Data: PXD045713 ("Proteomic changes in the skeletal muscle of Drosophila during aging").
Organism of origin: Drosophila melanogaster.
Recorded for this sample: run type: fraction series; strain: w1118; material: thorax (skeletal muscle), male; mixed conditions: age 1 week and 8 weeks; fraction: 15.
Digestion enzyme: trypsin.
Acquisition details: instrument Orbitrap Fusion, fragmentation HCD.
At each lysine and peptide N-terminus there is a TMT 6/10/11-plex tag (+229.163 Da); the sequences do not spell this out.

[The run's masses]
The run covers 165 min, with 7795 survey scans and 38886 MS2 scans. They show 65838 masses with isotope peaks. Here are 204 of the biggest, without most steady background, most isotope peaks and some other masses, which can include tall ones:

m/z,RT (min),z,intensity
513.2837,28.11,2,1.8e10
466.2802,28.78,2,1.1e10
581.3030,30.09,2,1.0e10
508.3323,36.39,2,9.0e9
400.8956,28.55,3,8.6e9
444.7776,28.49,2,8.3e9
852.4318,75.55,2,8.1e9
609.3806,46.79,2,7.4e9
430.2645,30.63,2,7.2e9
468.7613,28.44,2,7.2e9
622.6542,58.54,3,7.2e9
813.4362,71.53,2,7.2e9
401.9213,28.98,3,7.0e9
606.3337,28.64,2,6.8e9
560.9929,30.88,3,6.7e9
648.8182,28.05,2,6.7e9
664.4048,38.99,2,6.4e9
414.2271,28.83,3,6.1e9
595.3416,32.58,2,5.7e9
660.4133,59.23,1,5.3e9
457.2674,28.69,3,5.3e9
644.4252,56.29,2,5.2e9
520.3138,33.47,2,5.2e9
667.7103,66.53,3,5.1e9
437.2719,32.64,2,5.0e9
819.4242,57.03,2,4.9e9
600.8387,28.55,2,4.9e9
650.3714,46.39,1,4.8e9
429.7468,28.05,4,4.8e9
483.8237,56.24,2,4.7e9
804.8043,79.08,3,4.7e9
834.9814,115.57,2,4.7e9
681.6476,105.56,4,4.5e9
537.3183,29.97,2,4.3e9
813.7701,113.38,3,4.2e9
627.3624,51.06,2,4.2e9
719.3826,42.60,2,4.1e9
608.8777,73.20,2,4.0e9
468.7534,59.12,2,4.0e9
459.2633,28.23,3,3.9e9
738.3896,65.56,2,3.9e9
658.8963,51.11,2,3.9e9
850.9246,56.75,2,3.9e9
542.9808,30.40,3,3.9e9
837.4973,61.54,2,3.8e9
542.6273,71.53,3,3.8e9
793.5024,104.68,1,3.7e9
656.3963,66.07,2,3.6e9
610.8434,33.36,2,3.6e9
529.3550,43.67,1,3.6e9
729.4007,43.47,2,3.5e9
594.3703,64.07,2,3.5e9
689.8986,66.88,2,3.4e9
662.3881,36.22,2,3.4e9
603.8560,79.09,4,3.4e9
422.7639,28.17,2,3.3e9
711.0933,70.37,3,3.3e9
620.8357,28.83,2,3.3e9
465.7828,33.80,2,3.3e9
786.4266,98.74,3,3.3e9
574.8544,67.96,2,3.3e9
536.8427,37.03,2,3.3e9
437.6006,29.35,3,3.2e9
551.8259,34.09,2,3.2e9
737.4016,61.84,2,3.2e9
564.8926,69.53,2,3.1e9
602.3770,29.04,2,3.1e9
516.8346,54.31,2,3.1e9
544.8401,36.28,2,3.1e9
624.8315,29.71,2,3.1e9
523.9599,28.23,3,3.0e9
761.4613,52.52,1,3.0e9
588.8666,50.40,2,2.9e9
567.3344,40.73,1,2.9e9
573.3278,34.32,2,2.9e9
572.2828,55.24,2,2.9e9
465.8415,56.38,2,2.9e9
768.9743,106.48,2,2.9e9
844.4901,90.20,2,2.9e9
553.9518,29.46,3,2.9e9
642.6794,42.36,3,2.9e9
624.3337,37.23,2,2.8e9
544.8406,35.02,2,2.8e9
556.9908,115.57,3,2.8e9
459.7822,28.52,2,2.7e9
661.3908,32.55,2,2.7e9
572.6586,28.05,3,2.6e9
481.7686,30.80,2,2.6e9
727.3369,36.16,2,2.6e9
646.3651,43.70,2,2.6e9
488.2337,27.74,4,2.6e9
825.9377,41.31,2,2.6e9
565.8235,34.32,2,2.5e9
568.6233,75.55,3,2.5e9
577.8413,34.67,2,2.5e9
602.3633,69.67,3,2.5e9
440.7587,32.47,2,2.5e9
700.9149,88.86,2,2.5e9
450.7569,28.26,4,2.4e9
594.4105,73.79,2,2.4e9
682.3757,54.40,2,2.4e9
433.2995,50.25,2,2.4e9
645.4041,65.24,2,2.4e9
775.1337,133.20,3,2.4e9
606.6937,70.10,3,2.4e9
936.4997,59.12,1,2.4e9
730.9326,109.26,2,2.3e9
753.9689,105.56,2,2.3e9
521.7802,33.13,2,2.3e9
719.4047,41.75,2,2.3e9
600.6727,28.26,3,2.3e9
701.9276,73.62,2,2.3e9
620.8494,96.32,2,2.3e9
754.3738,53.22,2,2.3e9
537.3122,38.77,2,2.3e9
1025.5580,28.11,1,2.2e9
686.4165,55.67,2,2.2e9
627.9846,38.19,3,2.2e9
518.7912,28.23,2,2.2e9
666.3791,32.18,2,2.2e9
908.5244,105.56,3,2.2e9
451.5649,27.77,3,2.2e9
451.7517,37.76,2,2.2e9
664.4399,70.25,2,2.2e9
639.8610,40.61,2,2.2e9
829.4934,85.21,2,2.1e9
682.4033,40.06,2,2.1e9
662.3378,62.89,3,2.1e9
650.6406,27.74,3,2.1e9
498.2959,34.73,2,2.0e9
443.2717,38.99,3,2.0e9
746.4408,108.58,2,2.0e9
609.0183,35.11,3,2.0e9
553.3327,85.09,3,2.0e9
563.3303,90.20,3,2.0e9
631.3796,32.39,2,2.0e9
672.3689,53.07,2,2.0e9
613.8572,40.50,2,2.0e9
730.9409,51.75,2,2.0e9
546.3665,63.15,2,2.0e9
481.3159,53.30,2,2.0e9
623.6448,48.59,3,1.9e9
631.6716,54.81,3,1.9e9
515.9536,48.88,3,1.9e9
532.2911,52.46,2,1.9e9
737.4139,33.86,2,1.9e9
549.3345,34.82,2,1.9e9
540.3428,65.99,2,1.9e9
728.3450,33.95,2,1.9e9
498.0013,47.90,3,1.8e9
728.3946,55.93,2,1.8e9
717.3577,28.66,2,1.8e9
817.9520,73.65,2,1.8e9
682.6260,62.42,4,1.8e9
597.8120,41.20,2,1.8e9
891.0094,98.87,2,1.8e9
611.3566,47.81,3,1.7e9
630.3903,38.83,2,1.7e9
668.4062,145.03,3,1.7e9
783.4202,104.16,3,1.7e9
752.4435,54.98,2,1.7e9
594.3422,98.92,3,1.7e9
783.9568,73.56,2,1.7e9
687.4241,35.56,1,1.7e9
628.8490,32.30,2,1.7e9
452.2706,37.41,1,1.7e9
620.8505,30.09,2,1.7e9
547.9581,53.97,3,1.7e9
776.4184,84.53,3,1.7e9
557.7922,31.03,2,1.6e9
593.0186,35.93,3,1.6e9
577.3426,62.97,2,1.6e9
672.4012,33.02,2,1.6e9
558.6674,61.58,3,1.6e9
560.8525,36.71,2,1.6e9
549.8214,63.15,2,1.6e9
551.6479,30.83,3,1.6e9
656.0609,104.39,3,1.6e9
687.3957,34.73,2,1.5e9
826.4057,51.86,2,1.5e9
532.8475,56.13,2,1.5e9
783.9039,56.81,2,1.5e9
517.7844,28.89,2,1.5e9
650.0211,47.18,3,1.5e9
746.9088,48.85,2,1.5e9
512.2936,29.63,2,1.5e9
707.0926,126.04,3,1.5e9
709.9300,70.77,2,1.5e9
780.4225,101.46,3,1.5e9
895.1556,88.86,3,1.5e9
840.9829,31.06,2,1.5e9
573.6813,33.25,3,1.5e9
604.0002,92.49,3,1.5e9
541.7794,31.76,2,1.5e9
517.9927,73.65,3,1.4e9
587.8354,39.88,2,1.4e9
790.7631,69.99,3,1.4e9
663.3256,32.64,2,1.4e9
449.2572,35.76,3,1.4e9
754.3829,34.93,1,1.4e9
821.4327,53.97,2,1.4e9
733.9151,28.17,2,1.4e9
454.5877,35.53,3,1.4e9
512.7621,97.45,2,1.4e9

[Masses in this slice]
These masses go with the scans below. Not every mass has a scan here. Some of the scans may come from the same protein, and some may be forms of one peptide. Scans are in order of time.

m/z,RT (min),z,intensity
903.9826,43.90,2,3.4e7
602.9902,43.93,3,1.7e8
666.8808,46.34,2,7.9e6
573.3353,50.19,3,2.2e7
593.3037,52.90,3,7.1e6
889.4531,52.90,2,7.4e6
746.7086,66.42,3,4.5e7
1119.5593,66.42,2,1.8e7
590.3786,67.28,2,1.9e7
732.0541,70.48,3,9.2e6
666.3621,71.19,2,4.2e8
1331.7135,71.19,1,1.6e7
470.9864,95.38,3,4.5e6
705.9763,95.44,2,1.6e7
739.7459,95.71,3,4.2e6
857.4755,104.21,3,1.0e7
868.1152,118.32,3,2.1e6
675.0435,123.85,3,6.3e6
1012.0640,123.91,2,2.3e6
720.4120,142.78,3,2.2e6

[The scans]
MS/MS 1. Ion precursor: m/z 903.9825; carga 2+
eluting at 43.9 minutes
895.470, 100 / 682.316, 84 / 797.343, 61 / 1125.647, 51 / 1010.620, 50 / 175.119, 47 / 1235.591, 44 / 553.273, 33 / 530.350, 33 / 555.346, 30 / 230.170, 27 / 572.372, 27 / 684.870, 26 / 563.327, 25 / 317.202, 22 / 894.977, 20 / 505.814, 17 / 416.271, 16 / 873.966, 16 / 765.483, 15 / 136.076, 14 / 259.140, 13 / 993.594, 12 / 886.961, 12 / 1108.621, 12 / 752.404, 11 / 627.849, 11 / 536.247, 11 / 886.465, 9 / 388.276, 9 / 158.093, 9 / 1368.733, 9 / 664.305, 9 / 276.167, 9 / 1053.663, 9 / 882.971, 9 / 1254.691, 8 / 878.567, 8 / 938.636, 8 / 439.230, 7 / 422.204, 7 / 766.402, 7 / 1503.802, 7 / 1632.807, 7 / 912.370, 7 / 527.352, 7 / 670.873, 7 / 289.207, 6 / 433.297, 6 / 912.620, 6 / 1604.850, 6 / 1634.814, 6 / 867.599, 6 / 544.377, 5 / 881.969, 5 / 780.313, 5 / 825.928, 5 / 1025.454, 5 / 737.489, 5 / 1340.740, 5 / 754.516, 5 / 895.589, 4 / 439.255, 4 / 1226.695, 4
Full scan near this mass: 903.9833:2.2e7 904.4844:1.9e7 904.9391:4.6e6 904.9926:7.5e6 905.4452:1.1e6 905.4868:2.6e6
Best candidate: SVRPLLDDENYTR
Est. probability: 0.99
Interpreted peaks:
- 136.076: immonium Y
- 158.093: y1-NH3
- 175.119: y1
- 230.170: whole tag
- 259.140: y2-NH3
- 276.167: y2
- 289.207: a1
- 317.202: b1
- 388.276: a2
- 416.271: b2
- 422.204: y3-NH3
- 439.230: y3
- 439.255: int PLLD
- 505.814: b7^2
- 536.247: y4-NH3
- 544.377: a3
- 553.273: y4
- 555.346: b3-NH3
- 563.327: b8^2
- 572.372: b3
- 627.849: b9^2
- 664.305: y5-H2O
- 682.316: y5
- 684.870: b10^2
- 765.483: b5-NH3
- 766.402: b11^2
- 780.313: y6-NH3
- 797.343: y6
- 867.599: a6
- 878.567: b6-NH3
- 894.977: parent-H2O^2
- 895.470: parent-NH3^2
- 895.589: b6
- 912.370: y7
- 993.594: b7-NH3
- 1010.620: b7
- 1025.454: y8
- 1108.621: b8-NH3
- 1125.647: b8
- 1226.695: a9
- 1235.591: y10
- 1254.691: b9
- 1340.740: a10
- 1368.733: b10

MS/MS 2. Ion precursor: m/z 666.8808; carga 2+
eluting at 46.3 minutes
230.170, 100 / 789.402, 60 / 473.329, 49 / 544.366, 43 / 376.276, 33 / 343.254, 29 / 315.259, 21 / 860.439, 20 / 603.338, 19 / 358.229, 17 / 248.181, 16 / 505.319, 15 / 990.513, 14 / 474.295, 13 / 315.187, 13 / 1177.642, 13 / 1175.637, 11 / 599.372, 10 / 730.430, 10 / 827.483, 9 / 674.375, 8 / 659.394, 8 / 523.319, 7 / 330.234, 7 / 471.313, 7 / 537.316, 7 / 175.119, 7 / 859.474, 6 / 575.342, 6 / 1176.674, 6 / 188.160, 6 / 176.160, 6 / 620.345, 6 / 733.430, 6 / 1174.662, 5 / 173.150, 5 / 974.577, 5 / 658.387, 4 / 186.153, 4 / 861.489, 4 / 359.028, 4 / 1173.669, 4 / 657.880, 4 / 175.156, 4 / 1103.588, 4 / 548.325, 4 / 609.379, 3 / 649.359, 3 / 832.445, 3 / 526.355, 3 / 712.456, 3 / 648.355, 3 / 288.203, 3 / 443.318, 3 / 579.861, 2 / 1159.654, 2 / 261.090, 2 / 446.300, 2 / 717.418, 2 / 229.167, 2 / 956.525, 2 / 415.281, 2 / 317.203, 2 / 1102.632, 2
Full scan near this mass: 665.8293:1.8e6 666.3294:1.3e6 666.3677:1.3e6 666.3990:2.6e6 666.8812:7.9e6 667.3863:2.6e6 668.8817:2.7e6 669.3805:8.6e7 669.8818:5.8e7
Best candidate: IMEADAPK
Est. probability: 0.99
Interpreted peaks:
- 230.170: whole tag
- 261.090: int ME
- 315.259: a1
- 343.254: b1
- 376.276: y1
- 446.300: a2
- 473.329: y2
- 474.295: b2
- 526.355: y3-H2O
- 544.366: y3
- 575.342: a3
- 603.338: b3
- 657.880: parent-H2O^2
- 658.387: parent-H2O^2+i
- 659.394: y4
- 674.375: b4
- 730.430: y5
- 789.402: b5
- 832.445: a6
- 859.474: y6
- 860.439: b6
- 990.513: y7

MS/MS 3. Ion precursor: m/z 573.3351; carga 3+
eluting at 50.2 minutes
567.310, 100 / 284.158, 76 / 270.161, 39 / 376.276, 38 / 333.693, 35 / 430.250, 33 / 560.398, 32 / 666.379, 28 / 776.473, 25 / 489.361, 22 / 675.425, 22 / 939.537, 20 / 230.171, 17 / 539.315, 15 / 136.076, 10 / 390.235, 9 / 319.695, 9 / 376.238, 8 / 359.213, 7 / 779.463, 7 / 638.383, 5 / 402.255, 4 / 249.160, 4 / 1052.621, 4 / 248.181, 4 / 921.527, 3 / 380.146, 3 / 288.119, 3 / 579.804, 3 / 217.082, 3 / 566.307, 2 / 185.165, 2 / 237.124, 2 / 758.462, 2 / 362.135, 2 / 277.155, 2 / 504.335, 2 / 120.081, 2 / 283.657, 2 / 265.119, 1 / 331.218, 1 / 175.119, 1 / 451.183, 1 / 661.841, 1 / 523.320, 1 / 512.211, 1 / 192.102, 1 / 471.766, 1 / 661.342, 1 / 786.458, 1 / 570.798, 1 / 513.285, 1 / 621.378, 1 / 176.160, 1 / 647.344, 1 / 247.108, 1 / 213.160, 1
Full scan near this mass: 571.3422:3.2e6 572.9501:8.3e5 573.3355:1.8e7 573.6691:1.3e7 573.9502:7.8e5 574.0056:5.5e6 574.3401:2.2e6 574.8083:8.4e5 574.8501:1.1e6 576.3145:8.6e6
Best candidate: EAHVIYTDALK
Est. probability: 0.99
Interpreted peaks:
- 136.076: immonium Y
- 185.165: int VI-CO
- 213.160: int VI
- 217.082: int TD
- 230.171: whole tag
- 237.124: int YT-CO
- 247.108: int YT-H2O
- 249.160: int IY-CO
- 265.119: int YT
- 277.155: int IY
- 284.158: b3^2
- 288.119: int TDA
- 331.218: a1
- 333.693: b4^2
- 359.213: b1
- 362.135: int YTD-H2O
- 376.276: y1
- 380.146: int YTD
- 390.235: b5^2
- 402.255: a2
- 430.250: b2
- 451.183: int YTDA
- 471.766: b6^2
- 489.361: y2
- 513.285: b7-H2O^2
- 539.315: a3
- 560.398: y3
- 567.310: b3
- 570.798: b8-H2O^2
- 579.804: b8^2
- 638.383: a4
- 666.379: b4
- 675.425: y4
- 758.462: y5-H2O
- 776.473: y5
- 779.463: b5
- 921.527: y6-H2O
- 939.537: y6
- 1052.621: y7

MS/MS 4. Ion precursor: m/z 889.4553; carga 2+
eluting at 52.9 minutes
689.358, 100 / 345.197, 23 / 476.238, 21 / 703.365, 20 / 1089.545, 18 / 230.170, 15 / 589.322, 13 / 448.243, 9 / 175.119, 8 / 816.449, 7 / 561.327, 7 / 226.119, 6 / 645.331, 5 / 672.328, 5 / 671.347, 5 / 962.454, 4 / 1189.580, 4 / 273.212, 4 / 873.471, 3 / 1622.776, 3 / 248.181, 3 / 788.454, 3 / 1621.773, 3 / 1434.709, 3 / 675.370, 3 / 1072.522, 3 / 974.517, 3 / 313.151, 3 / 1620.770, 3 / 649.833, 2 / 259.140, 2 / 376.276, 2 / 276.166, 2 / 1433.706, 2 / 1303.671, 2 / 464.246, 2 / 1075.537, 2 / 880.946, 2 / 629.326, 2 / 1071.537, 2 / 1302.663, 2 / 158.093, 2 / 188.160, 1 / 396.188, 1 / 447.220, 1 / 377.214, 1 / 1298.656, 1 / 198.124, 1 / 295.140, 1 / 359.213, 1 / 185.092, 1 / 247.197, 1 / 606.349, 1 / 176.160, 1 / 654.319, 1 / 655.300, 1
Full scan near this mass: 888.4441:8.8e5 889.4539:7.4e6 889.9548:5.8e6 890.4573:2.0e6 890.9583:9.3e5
Best candidate: DMINLGTDPQSTTR
Est. probability: 0.99
Interpreted peaks:
- 158.093: y1-NH3
- 175.119: y1
- 198.124: int PQ-CO
- 226.119: int PQ
- 230.170: whole tag
- 259.140: y2-NH3
- 276.166: y2
- 295.140: int PQS-H2O
- 313.151: int PQS
- 345.197: b1
- 377.214: y3
- 447.220: y4-NH3
- 448.243: a2
- 464.246: y4
- 476.238: b2
- 561.327: a3
- 589.322: b3
- 671.347: y6-H2O
- 672.328: y6-NH3
- 675.370: a4
- 689.358: y6
- 703.365: b4
- 788.454: a5
- 816.449: b5
- 873.471: b6
- 880.946: parent-NH3^2
- 962.454: y9
- 974.517: b7
- 1071.537: b8-H2O
- 1072.522: b8-NH3
- 1075.537: y10
- 1089.545: b8
- 1189.580: y11
- 1302.663: y12
- 1303.671: y12+i
- 1433.706: y13
- 1434.709: y13+i

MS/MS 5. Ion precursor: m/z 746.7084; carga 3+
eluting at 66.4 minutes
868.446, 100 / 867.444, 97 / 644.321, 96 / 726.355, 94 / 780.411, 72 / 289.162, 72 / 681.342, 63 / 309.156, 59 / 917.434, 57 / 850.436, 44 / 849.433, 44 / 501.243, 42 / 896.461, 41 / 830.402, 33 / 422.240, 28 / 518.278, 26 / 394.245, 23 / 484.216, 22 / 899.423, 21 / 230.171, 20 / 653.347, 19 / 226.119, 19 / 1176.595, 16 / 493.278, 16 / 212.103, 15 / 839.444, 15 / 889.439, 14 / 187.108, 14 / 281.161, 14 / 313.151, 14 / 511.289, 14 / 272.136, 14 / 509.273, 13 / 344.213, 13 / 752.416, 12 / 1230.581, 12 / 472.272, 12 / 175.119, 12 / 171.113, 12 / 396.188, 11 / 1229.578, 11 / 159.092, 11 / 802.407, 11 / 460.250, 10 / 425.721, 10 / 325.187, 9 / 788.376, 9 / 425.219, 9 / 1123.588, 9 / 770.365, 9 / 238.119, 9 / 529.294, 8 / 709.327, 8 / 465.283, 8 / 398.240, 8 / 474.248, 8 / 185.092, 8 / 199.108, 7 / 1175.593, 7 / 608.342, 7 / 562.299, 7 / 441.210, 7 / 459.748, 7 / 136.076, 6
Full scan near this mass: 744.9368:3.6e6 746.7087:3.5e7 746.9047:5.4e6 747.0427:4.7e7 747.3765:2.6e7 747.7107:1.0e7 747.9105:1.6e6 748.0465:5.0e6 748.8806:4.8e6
Best candidate: NQGDWSPTGGIGLPQPDNR
Est. probability: 0.99
Interpreted peaks:
- 159.092: immonium W
- 175.119: y1
- 230.171: whole tag
- 272.136: y2-NH3
- 289.162: y2
- 313.151: int PTGG
- 344.213: b1
- 472.272: b2
- 484.216: y4-NH3
- 501.243: y4
- 511.289: b3-H2O
- 529.294: b3
- 562.299: y11^2
- 644.321: b4
- 709.327: y6-NH3
- 726.355: y6
- 802.407: a5
- 830.402: b5
- 839.444: y7
- 889.439: a6
- 896.461: y8
- 899.423: b6-H2O
- 917.434: b6
- 1123.588: y11
- 1229.578: b10
- 1230.581: b10+i

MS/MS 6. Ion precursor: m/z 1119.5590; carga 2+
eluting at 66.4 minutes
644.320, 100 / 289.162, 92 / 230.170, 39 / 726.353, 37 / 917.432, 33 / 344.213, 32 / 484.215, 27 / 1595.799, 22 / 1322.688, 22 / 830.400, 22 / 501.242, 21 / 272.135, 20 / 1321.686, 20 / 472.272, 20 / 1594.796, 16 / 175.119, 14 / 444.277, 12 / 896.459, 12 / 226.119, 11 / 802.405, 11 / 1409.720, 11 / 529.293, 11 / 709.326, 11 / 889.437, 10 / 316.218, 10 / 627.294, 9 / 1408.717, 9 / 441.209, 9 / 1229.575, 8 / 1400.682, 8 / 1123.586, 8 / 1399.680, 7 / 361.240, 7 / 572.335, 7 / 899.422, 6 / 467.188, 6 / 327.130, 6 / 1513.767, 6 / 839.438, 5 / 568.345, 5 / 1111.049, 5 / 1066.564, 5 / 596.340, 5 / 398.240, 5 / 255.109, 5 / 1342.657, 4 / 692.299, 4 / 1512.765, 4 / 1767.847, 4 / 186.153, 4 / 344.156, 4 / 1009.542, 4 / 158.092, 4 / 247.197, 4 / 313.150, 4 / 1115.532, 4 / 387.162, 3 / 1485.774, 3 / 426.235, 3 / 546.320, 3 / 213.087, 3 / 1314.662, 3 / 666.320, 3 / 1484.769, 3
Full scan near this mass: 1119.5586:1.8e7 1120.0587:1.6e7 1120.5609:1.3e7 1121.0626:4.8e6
The same neutral mass as scan 5, at another charge and at about the same time. Recurring here: scan 5's b10, y1, y2, y4, y6, y7, y8 and y11.
Best candidate: NQGDWSPTGGIGLPQPDNR
Est. probability: 0.99
Interpreted peaks:
- 158.092: y1-NH3
- 175.119: y1
- 213.087: int PD
- 226.119: int PQ
- 230.170: whole tag
- 272.135: y2-NH3
- 289.162: y2
- 313.150: int PTGG
- 316.218: a1
- 327.130: int PDN
- 344.213: b1
- 387.162: y3-NH3
- 426.235: int PTGGI
- 444.277: a2
- 472.272: b2
- 484.215: y4-NH3
- 501.242: y4
- 529.293: b3
- 627.294: b4-NH3
- 644.320: b4
- 709.326: y6-NH3
- 726.353: y6
- 802.405: a5
- 830.400: b5
- 839.438: y7
- 889.437: a6
- 896.459: y8
- 899.422: b6-H2O
- 917.432: b6
- 1009.542: y9
- 1066.564: y10
- 1111.049: parent-NH3^2
- 1115.532: b8
- 1123.586: y11
- 1229.575: b10
- 1314.662: a11
- 1321.686: y13
- 1322.688: y13+i
- 1342.657: b11
- 1399.680: b12
- 1400.682: b12+i
- 1408.717: y14
- 1409.720: y14+i
- 1484.769: a13
- 1485.774: a13+i
- 1512.765: b13
- 1513.767: b13+i
- 1594.796: y15
- 1595.799: y15+i

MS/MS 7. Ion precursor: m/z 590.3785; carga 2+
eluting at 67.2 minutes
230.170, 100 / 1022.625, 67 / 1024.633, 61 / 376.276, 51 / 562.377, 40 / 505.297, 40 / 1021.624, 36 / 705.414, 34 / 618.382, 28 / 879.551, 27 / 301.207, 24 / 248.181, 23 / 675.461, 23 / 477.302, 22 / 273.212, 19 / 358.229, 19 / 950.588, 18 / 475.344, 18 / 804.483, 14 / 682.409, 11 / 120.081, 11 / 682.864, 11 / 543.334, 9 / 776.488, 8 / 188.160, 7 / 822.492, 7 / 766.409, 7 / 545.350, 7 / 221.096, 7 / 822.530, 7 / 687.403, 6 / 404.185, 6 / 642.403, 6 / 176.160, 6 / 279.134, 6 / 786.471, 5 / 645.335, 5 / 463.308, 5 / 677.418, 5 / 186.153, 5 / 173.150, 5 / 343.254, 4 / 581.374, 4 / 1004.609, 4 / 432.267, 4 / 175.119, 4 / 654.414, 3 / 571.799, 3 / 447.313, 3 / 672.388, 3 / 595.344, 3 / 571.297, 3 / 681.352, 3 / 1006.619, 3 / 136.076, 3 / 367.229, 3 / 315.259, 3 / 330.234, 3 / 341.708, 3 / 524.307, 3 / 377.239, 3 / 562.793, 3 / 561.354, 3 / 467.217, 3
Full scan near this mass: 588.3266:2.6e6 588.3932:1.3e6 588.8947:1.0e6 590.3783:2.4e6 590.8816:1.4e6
Best candidate: AGFLSVK
Est. probability: 0.99
Interpreted peaks:
- 120.081: immonium F
- 230.170: whole tag
- 273.212: a1
- 301.207: b1
- 330.234: a2
- 358.229: b2
- 376.276: y1
- 475.344: y2
- 477.302: a3
- 505.297: b3
- 545.350: y3-NH3
- 562.377: y3
- 581.374: parent-H2O^2
- 618.382: b4
- 675.461: y4
- 677.418: a5
- 687.403: b5-H2O
- 705.414: b5
- 776.488: a6
- 786.471: b6-H2O
- 804.483: b6
- 822.530: y5
- 879.551: y6

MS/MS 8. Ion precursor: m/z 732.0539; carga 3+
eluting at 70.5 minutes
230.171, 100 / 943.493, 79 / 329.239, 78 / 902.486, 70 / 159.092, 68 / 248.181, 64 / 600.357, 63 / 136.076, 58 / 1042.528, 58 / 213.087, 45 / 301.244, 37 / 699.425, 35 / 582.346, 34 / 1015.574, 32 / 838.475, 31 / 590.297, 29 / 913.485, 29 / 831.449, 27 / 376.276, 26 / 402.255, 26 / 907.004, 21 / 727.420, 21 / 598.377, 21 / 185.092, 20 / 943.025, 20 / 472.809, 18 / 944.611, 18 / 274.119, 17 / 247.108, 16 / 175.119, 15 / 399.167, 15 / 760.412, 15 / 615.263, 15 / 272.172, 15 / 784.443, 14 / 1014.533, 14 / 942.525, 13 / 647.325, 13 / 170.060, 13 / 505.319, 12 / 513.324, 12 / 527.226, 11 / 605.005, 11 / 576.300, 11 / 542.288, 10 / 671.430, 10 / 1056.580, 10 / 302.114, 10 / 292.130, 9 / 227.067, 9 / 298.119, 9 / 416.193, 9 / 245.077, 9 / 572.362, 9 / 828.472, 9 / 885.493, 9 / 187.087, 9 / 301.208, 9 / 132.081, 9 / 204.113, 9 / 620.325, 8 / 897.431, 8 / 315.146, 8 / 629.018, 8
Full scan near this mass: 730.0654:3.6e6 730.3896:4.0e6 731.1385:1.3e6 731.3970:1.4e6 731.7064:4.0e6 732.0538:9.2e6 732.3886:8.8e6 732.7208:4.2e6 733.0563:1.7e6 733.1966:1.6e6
Best candidate: ATPVEGEEHLAALTAWNR
Est. probability: 0.99
Interpreted peaks:
- 159.092: immonium W
- 175.119: y1
- 230.171: whole tag
- 301.208: b1
- 402.255: b2
- 590.297: b9^2
- 598.377: b4
- 647.325: y5
- 699.425: a5
- 727.420: b5
- 760.412: y6
- 784.443: b6
- 831.449: y7
- 885.493: a7
- 902.486: y8
- 913.485: b7
- 1014.533: a8
- 1015.574: y9
- 1042.528: b8

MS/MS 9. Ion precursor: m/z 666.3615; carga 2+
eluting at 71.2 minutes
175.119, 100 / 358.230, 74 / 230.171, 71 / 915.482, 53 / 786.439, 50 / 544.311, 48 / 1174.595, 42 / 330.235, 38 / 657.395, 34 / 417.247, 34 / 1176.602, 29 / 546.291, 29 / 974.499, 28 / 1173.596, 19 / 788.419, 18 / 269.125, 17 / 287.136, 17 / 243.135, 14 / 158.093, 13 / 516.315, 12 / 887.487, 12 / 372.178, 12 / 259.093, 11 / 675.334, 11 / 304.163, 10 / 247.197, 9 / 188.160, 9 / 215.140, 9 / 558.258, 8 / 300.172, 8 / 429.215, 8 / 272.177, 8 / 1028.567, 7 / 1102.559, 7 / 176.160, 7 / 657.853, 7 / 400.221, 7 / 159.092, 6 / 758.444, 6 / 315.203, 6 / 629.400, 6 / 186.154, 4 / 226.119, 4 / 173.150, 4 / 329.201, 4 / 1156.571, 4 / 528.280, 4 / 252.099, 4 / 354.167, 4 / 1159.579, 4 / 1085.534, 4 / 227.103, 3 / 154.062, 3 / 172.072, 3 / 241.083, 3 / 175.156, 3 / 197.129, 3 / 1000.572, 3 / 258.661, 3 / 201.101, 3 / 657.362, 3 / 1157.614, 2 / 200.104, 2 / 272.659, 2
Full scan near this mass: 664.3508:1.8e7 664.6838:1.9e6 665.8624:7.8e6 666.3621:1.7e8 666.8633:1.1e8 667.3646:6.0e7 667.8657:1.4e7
Best candidate: QWLEEIER
Est. probability: 0.99
Interpreted peaks:
- 158.093: y1-NH3
- 159.092: immonium W
- 175.119: y1
- 215.140: int LE-CO
- 230.171: whole tag
- 241.083: int EE-H2O
- 243.135: int LE
- 259.093: int EE
- 272.177: int WL-CO
- 287.136: y2-NH3
- 300.172: int WL
- 304.163: y2
- 330.235: a1
- 354.167: int LEE-H2O
- 358.230: b1
- 372.178: int LEE
- 400.221: y3-NH3
- 417.247: y3
- 429.215: int WLE
- 516.315: a2
- 528.280: y4-H2O
- 544.311: b2
- 546.291: y4
- 558.258: int WLEE
- 629.400: a3
- 657.362: parent-H2O^2
- 657.395: b3
- 657.853: parent-NH3^2
- 675.334: y5
- 758.444: a4
- 786.439: b4
- 788.419: y6
- 887.487: a5
- 915.482: b5
- 974.499: y7
- 1000.572: a6
- 1028.567: b6
- 1157.614: b7

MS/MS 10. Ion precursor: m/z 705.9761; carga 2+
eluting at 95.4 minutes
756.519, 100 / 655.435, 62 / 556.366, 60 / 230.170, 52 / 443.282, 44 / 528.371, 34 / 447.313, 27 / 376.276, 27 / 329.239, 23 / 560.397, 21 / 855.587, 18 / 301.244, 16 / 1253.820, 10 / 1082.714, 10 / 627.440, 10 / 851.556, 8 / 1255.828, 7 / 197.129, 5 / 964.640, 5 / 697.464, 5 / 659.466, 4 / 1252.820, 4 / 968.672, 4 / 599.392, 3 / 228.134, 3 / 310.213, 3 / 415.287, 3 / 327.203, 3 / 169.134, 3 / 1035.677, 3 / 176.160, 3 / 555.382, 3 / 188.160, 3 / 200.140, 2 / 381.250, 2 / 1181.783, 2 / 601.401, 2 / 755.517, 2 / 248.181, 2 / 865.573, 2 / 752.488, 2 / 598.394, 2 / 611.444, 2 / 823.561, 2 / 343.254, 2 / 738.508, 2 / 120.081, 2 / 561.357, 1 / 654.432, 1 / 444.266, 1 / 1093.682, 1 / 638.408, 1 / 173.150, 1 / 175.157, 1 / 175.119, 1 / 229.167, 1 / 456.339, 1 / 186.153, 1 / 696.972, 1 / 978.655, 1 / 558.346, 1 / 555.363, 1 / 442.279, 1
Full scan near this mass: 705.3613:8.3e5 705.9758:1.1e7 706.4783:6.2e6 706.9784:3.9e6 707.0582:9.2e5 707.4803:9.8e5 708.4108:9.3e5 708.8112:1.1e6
Best candidate: VNIVPVIAK
Est. probability: 0.50
Competing matches: VNLVPVIAK - 0.50
The I/L forms fit the peaks equally well.
Interpreted peaks, taking the likeliest candidate:
- 169.134: int VP-CO
- 197.129: int VP
- 200.140: int NI-CO
- 228.134: int NI
- 230.170: whole tag
- 301.244: a1
- 310.213: int IVP
- 327.203: int NIV
- 329.239: b1
- 376.276: y1
- 381.250: int PVIA
- 415.287: a2
- 443.282: b2
- 447.313: y2
- 528.371: a3
- 556.366: b3
- 560.397: y3
- 627.440: a4
- 638.408: b4-NH3
- 655.435: b4
- 659.466: y4
- 696.972: parent-H2O^2
- 697.464: parent-NH3^2
- 752.488: b5
- 756.519: y5
- 823.561: a6
- 851.556: b6
- 855.587: y6
- 964.640: b7
- 968.672: y7
- 1035.677: b8
- 1082.714: y8

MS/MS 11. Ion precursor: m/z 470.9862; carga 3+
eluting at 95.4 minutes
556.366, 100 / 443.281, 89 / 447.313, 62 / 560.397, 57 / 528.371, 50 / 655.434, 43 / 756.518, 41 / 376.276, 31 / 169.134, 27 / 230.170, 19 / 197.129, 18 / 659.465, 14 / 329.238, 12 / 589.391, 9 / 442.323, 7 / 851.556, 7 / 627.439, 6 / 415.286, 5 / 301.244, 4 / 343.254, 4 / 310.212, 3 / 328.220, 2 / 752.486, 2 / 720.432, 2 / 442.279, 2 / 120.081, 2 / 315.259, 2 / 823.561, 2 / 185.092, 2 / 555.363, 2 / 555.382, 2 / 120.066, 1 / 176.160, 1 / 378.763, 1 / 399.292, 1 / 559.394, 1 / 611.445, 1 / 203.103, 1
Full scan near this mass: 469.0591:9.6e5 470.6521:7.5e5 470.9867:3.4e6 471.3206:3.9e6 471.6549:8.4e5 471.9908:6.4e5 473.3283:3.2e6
Best candidate: VNIVPVIAK
Est. probability: 0.50
Competing matches: VNLVPVIAK - 0.50
The I/L forms fit the peaks equally well.
Interpreted peaks, taking the likeliest candidate:
- 169.134: int VP-CO
- 197.129: int VP
- 230.170: whole tag
- 301.244: a1
- 310.212: int IVP
- 329.238: b1
- 376.276: y1
- 378.763: y5^2
- 415.286: a2
- 443.281: b2
- 447.313: y2
- 528.371: a3
- 556.366: b3
- 560.397: y3
- 627.439: a4
- 655.434: b4
- 659.465: y4
- 752.486: b5
- 756.518: y5
- 823.561: a6
- 851.556: b6

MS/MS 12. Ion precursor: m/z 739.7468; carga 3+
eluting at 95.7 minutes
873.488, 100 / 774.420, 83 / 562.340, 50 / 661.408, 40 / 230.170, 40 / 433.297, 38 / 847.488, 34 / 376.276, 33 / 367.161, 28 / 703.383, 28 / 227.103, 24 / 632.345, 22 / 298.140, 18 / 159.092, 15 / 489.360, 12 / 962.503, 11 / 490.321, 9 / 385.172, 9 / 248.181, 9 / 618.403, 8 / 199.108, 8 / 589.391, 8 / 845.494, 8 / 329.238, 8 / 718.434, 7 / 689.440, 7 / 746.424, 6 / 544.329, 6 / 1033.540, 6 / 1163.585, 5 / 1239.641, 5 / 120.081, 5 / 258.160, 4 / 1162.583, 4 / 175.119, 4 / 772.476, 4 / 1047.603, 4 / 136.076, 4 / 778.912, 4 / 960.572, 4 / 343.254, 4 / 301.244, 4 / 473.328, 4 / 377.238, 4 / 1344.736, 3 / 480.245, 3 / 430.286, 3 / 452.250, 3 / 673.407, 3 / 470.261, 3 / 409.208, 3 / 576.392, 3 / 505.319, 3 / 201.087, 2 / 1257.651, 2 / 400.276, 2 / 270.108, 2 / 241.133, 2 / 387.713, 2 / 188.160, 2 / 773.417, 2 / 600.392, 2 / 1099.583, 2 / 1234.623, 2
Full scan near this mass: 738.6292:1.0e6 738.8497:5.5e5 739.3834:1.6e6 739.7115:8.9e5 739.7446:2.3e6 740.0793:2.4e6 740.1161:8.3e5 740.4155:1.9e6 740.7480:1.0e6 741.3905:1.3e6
Best candidate: VTSDAAVPEASLWVEGK
Est. probability: 0.99
Interpreted peaks:
- 159.092: immonium W
- 199.108: int PE-CO
- 201.087: int EA
- 227.103: int PE
- 230.170: whole tag
- 298.140: int PEA
- 301.244: a1
- 329.238: b1
- 376.276: y1
- 385.172: int PEAS
- 430.286: b2
- 433.297: y2
- 544.329: y3-H2O
- 562.340: y3
- 632.345: b4
- 661.408: y4
- 703.383: b5
- 746.424: a6
- 774.420: b6
- 845.494: a7
- 847.488: y5
- 873.488: b7
- 960.572: y6
- 1047.603: y7
- 1099.583: b9
- 1239.641: b11-H2O
- 1257.651: b11
- 1344.736: y10

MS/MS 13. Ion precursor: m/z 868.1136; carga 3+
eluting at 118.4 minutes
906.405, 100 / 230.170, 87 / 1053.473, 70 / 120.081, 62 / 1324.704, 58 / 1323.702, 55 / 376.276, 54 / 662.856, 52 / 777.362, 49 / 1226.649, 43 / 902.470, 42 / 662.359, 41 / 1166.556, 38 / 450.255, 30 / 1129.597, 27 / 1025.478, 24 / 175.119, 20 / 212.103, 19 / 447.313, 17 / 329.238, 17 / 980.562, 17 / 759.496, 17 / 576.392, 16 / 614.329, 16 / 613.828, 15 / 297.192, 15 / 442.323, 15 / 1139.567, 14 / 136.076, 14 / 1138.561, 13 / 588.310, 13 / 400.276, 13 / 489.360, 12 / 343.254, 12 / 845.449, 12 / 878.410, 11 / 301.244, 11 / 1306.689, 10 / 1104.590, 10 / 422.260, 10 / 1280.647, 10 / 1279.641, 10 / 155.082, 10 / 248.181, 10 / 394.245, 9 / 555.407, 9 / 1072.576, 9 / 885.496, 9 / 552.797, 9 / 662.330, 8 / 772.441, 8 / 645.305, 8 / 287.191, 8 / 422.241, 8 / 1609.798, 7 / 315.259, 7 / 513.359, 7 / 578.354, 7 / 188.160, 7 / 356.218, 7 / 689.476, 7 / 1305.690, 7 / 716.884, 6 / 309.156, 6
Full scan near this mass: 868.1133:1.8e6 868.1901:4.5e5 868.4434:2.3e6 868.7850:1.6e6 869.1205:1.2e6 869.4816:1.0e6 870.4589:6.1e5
Best candidate: GYPDDEFLLPPGGIGGSLGLNER
Est. probability: 0.99
Interpreted peaks:
- 120.081: immonium F
- 136.076: immonium Y
- 155.082: int PG
- 175.119: y1
- 212.103: int PGG
- 230.170: whole tag
- 287.191: b1
- 309.156: int PPGG
- 422.241: int PPGGI
- 422.260: a2
- 450.255: b2
- 588.310: y5
- 613.828: y13^2
- 614.329: y13^2+i
- 662.330: b4
- 662.359: y14^2
- 662.856: y14^2+i
- 777.362: b5
- 845.449: y8
- 878.410: a6
- 902.470: y9
- 906.405: b6
- 1025.478: a7
- 1053.473: b7
- 1072.576: y11
- 1129.597: y12
- 1138.561: a8
- 1139.567: a8+i
- 1166.556: b8
- 1226.649: y13
- 1279.641: b9
- 1280.647: b9+i
- 1305.690: y14-H2O
- 1306.689: y14-H2O+i
- 1323.702: y14
- 1324.704: y14+i

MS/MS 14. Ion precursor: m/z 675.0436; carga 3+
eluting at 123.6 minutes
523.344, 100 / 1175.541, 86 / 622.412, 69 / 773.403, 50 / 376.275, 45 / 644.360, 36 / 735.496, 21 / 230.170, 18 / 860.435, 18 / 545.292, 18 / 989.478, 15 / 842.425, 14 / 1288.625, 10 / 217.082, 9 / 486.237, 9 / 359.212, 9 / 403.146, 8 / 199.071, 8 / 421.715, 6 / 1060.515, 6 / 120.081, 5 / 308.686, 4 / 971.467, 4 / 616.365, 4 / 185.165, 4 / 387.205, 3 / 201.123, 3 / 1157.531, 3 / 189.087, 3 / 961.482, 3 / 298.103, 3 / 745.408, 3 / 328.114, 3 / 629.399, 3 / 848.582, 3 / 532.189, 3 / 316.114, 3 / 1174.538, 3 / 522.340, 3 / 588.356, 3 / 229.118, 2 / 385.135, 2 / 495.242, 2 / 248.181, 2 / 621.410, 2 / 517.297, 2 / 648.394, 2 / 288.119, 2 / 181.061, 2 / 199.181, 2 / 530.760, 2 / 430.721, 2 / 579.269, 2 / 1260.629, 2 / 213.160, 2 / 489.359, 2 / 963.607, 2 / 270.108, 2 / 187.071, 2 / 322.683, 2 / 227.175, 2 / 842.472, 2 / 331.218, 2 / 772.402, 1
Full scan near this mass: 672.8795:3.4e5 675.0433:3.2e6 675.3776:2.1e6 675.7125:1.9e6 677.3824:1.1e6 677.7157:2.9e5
Best candidate: EWVESEADLLVFK
Est. probability: 0.99
Interpreted peaks:
- 120.081: immonium F
- 185.165: int LV-CO
- 187.071: int AD
- 189.087: int ES-CO
- 199.071: int ES-H2O
- 199.181: int LL-CO
- 201.123: int VE-CO
- 213.160: int LV
- 217.082: int ES
- 227.175: int LL
- 229.118: int VE
- 230.170: whole tag
- 270.108: int SEA-H2O
- 288.119: int SEA
- 298.103: int EAD-H2O
- 316.114: int EAD
- 331.218: a1
- 359.212: b1
- 376.275: y1
- 403.146: int SEAD
- 517.297: a2
- 523.344: y2
- 545.292: b2
- 616.365: a3
- 622.412: y3
- 644.360: b3
- 735.496: y4
- 745.408: a4
- 773.403: b4
- 842.425: b5-H2O
- 848.582: y5
- 860.435: b5
- 961.482: a6
- 963.607: y6
- 971.467: b6-H2O
- 989.478: b6
- 1060.515: b7
- 1157.531: b8-H2O
- 1175.541: b8
- 1260.629: a9
- 1288.625: b9

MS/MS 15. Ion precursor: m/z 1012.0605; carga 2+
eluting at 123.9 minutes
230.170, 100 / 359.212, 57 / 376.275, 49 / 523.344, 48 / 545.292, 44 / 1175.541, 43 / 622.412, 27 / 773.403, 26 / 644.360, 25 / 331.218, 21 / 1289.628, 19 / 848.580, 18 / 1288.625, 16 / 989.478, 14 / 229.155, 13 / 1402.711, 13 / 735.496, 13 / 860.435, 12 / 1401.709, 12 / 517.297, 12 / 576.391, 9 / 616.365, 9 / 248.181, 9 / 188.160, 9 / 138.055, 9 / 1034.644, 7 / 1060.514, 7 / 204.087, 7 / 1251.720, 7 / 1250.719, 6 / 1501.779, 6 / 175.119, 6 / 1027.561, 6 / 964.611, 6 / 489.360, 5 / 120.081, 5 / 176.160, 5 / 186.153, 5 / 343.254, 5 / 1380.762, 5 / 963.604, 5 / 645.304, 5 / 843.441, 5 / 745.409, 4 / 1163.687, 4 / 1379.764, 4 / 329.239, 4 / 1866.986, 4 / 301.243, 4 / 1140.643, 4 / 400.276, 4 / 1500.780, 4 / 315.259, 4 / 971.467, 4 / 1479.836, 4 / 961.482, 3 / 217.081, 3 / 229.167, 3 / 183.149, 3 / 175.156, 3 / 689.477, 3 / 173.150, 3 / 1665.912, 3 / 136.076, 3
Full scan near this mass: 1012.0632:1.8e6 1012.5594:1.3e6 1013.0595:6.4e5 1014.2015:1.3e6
Same neutral mass as scan 14, at another charge and at about the same time. Shared peaks include scan 14's b8, b9, y1, y2, y3, y4, y5 and y6.
Best candidate: EWVESEADLLVFK
Est. probability: 0.99
Interpreted peaks:
- 120.081: immonium F
- 217.081: int ES
- 230.170: whole tag
- 331.218: a1
- 359.212: b1
- 376.275: y1
- 517.297: a2
- 523.344: y2
- 545.292: b2
- 616.365: a3
- 622.412: y3
- 644.360: b3
- 735.496: y4
- 745.409: a4
- 773.403: b4
- 848.580: y5
- 860.435: b5
- 961.482: a6
- 963.604: y6
- 964.611: y6+i
- 971.467: b6-H2O
- 989.478: b6
- 1034.644: y7
- 1060.514: b7
- 1163.687: y8
- 1175.541: b8
- 1250.719: y9
- 1251.720: y9+i
- 1288.625: b9
- 1289.628: b9+i
- 1379.764: y10
- 1380.762: y10+i
- 1401.709: b10
- 1402.711: b10+i
- 1500.780: b11
- 1501.779: b11+i

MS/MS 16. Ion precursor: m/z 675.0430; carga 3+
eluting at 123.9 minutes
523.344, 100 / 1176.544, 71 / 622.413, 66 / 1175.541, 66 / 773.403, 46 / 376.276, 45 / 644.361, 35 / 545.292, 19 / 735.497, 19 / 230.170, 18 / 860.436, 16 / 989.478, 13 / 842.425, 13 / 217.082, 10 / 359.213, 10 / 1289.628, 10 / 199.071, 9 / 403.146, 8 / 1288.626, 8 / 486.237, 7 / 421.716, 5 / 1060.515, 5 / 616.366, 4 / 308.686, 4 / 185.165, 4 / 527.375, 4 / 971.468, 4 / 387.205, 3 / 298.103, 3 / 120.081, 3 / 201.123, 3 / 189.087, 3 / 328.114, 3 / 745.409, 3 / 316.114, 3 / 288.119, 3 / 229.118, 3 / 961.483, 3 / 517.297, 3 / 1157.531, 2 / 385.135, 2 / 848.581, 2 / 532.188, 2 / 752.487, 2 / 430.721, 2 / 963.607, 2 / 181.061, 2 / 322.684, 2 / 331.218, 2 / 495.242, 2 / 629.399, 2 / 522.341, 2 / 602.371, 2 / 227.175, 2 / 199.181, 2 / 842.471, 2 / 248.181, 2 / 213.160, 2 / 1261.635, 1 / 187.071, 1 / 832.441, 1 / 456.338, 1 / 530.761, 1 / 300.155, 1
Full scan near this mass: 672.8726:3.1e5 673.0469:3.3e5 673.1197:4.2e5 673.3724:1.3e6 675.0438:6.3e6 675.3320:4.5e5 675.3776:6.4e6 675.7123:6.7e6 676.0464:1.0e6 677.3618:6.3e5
Same neutral mass as scan 15, at another charge and at about the same time. Recurring here: that scan's b8, b9, y1, y2, y3, y4, y5 and y6.
Best candidate: EWVESEADLLVFK
Est. probability: 0.99
Interpreted peaks:
- 120.081: immonium F
- 185.165: int LV-CO
- 187.071: int AD
- 189.087: int ES-CO
- 199.071: int ES-H2O
- 199.181: int LL-CO
- 201.123: int VE-CO
- 213.160: int LV
- 217.082: int ES
- 227.175: int LL
- 229.118: int VE
- 230.170: whole tag
- 288.119: int SEA
- 298.103: int EAD-H2O
- 300.155: int ADL
- 316.114: int EAD
- 331.218: a1
- 359.213: b1
- 376.276: y1
- 403.146: int SEAD
- 517.297: a2
- 523.344: y2
- 545.292: b2
- 616.366: a3
- 622.413: y3
- 644.361: b3
- 735.497: y4
- 745.409: a4
- 773.403: b4
- 832.441: a5
- 842.425: b5-H2O
- 848.581: y5
- 860.436: b5
- 961.483: a6
- 963.607: y6
- 971.468: b6-H2O
- 989.478: b6
- 1060.515: b7
- 1157.531: b8-H2O
- 1175.541: b8
- 1176.544: b8+i
- 1288.626: b9
- 1289.628: b9+i

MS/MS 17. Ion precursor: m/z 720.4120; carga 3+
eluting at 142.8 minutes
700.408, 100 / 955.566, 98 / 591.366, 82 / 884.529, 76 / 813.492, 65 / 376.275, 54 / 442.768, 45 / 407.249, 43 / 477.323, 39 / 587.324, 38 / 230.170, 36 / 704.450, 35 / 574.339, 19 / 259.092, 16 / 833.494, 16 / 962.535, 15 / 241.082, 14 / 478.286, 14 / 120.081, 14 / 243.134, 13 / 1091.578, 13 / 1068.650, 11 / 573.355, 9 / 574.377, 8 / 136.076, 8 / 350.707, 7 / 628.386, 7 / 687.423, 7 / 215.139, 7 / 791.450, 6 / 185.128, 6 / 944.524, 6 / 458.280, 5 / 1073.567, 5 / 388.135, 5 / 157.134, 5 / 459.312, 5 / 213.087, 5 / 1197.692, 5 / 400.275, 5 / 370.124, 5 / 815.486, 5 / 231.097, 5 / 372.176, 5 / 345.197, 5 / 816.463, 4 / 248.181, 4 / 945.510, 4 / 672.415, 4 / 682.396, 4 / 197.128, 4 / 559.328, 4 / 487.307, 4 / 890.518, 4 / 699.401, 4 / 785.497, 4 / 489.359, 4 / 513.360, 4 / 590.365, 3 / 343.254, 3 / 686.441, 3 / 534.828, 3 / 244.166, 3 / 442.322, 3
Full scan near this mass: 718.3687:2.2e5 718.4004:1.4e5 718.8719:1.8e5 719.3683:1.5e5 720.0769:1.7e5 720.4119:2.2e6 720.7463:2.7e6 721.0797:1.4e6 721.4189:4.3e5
Best candidate: DLELLAAIEEEINTK
Est. probability: 0.99
Interpreted peaks:
- 157.134: int LA-CO
- 185.128: int LA
- 215.139: int LE-CO
- 230.170: whole tag
- 231.097: int EE-CO
- 241.082: int EE-H2O
- 243.134: int LE
- 259.092: int EE
- 345.197: b1
- 370.124: int EEE-H2O
- 372.176: int IEE
- 376.275: y1
- 388.135: int EEE
- 458.280: b2
- 459.312: y2-H2O
- 477.323: y2
- 559.328: a3
- 573.355: y3-H2O
- 574.339: y3-NH3
- 587.324: b3
- 591.366: y3
- 672.415: a4
- 682.396: b4-H2O
- 686.441: y4-H2O
- 687.423: y4-NH3
- 700.408: b4
- 704.450: y4
- 785.497: a5
- 813.492: b5
- 815.486: y5-H2O
- 816.463: y5-NH3
- 833.494: y5
- 884.529: b6
- 944.524: y6-H2O
- 945.510: y6-NH3
- 955.566: b7
- 962.535: y6
- 1068.650: b8
- 1073.567: y7-H2O
- 1091.578: y7
- 1197.692: b9

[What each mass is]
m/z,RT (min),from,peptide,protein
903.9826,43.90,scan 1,SVRPLLDDENYTR,whd
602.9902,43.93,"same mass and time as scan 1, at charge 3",SVRPLLDDENYTR,whd
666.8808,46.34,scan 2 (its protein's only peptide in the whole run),IMEADAPK,Ada (rests on one peptide)
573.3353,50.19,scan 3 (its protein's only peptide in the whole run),EAHVIYTDALK,Tpr2 (rests on one peptide)
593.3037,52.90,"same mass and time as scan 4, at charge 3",DMINLGTDPQSTTR,sif
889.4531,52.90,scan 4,DMINLGTDPQSTTR,sif
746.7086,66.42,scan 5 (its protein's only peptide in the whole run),NQGDWSPTGGIGLPQPDNR,LD12305p (Q9VGA3) (rests on one peptide)
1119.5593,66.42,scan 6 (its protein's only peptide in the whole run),NQGDWSPTGGIGLPQPDNR,LD12305p (Q9VGA3) (rests on one peptide)
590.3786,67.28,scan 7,AGFLSVK,sif
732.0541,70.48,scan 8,ATPVEGEEHLAALTAWNR,whd
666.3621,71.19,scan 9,QWLEEIER,Rab1
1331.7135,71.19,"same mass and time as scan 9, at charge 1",QWLEEIER,Rab1
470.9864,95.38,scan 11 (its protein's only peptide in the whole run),VNIVPVIAK (I or L uncertain),Septin1 (or a close relative) (rests on one peptide)
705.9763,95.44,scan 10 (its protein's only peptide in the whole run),VNIVPVIAK (I or L uncertain),Septin1 (or a close relative) (rests on one peptide)
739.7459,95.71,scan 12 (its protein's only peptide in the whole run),VTSDAAVPEASLWVEGK,SD18110p (Q6NNF4) (rests on one peptide)
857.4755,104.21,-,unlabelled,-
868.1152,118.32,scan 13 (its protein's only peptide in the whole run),GYPDDEFLLPPGGIGGSLGLNER,CG33108 (rests on one peptide)
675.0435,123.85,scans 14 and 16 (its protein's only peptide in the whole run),EWVESEADLLVFK,Endoplasmic reticulum lectin 1 (Q9VKC7) (rests on one peptide)
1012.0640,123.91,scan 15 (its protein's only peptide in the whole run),EWVESEADLLVFK,Endoplasmic reticulum lectin 1 (Q9VKC7) (rests on one peptide)
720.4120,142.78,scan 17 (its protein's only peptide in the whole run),DLELLAAIEEEINTK,Dbp45A (rests on one peptide)

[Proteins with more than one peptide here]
- Scans 1 and 8: 2 peptides of carnitine O-palmitoyltransferase (whd, Q9V3K9). These scans cover residues 189-201 and 370-387 of its 782 residues.
- Scans 4 and 7: 2 peptides of Protein still life, isoform SIF type 1 (sif, P91621). These scans cover residues 846-852 and 2053-2066 of its 2072 residues.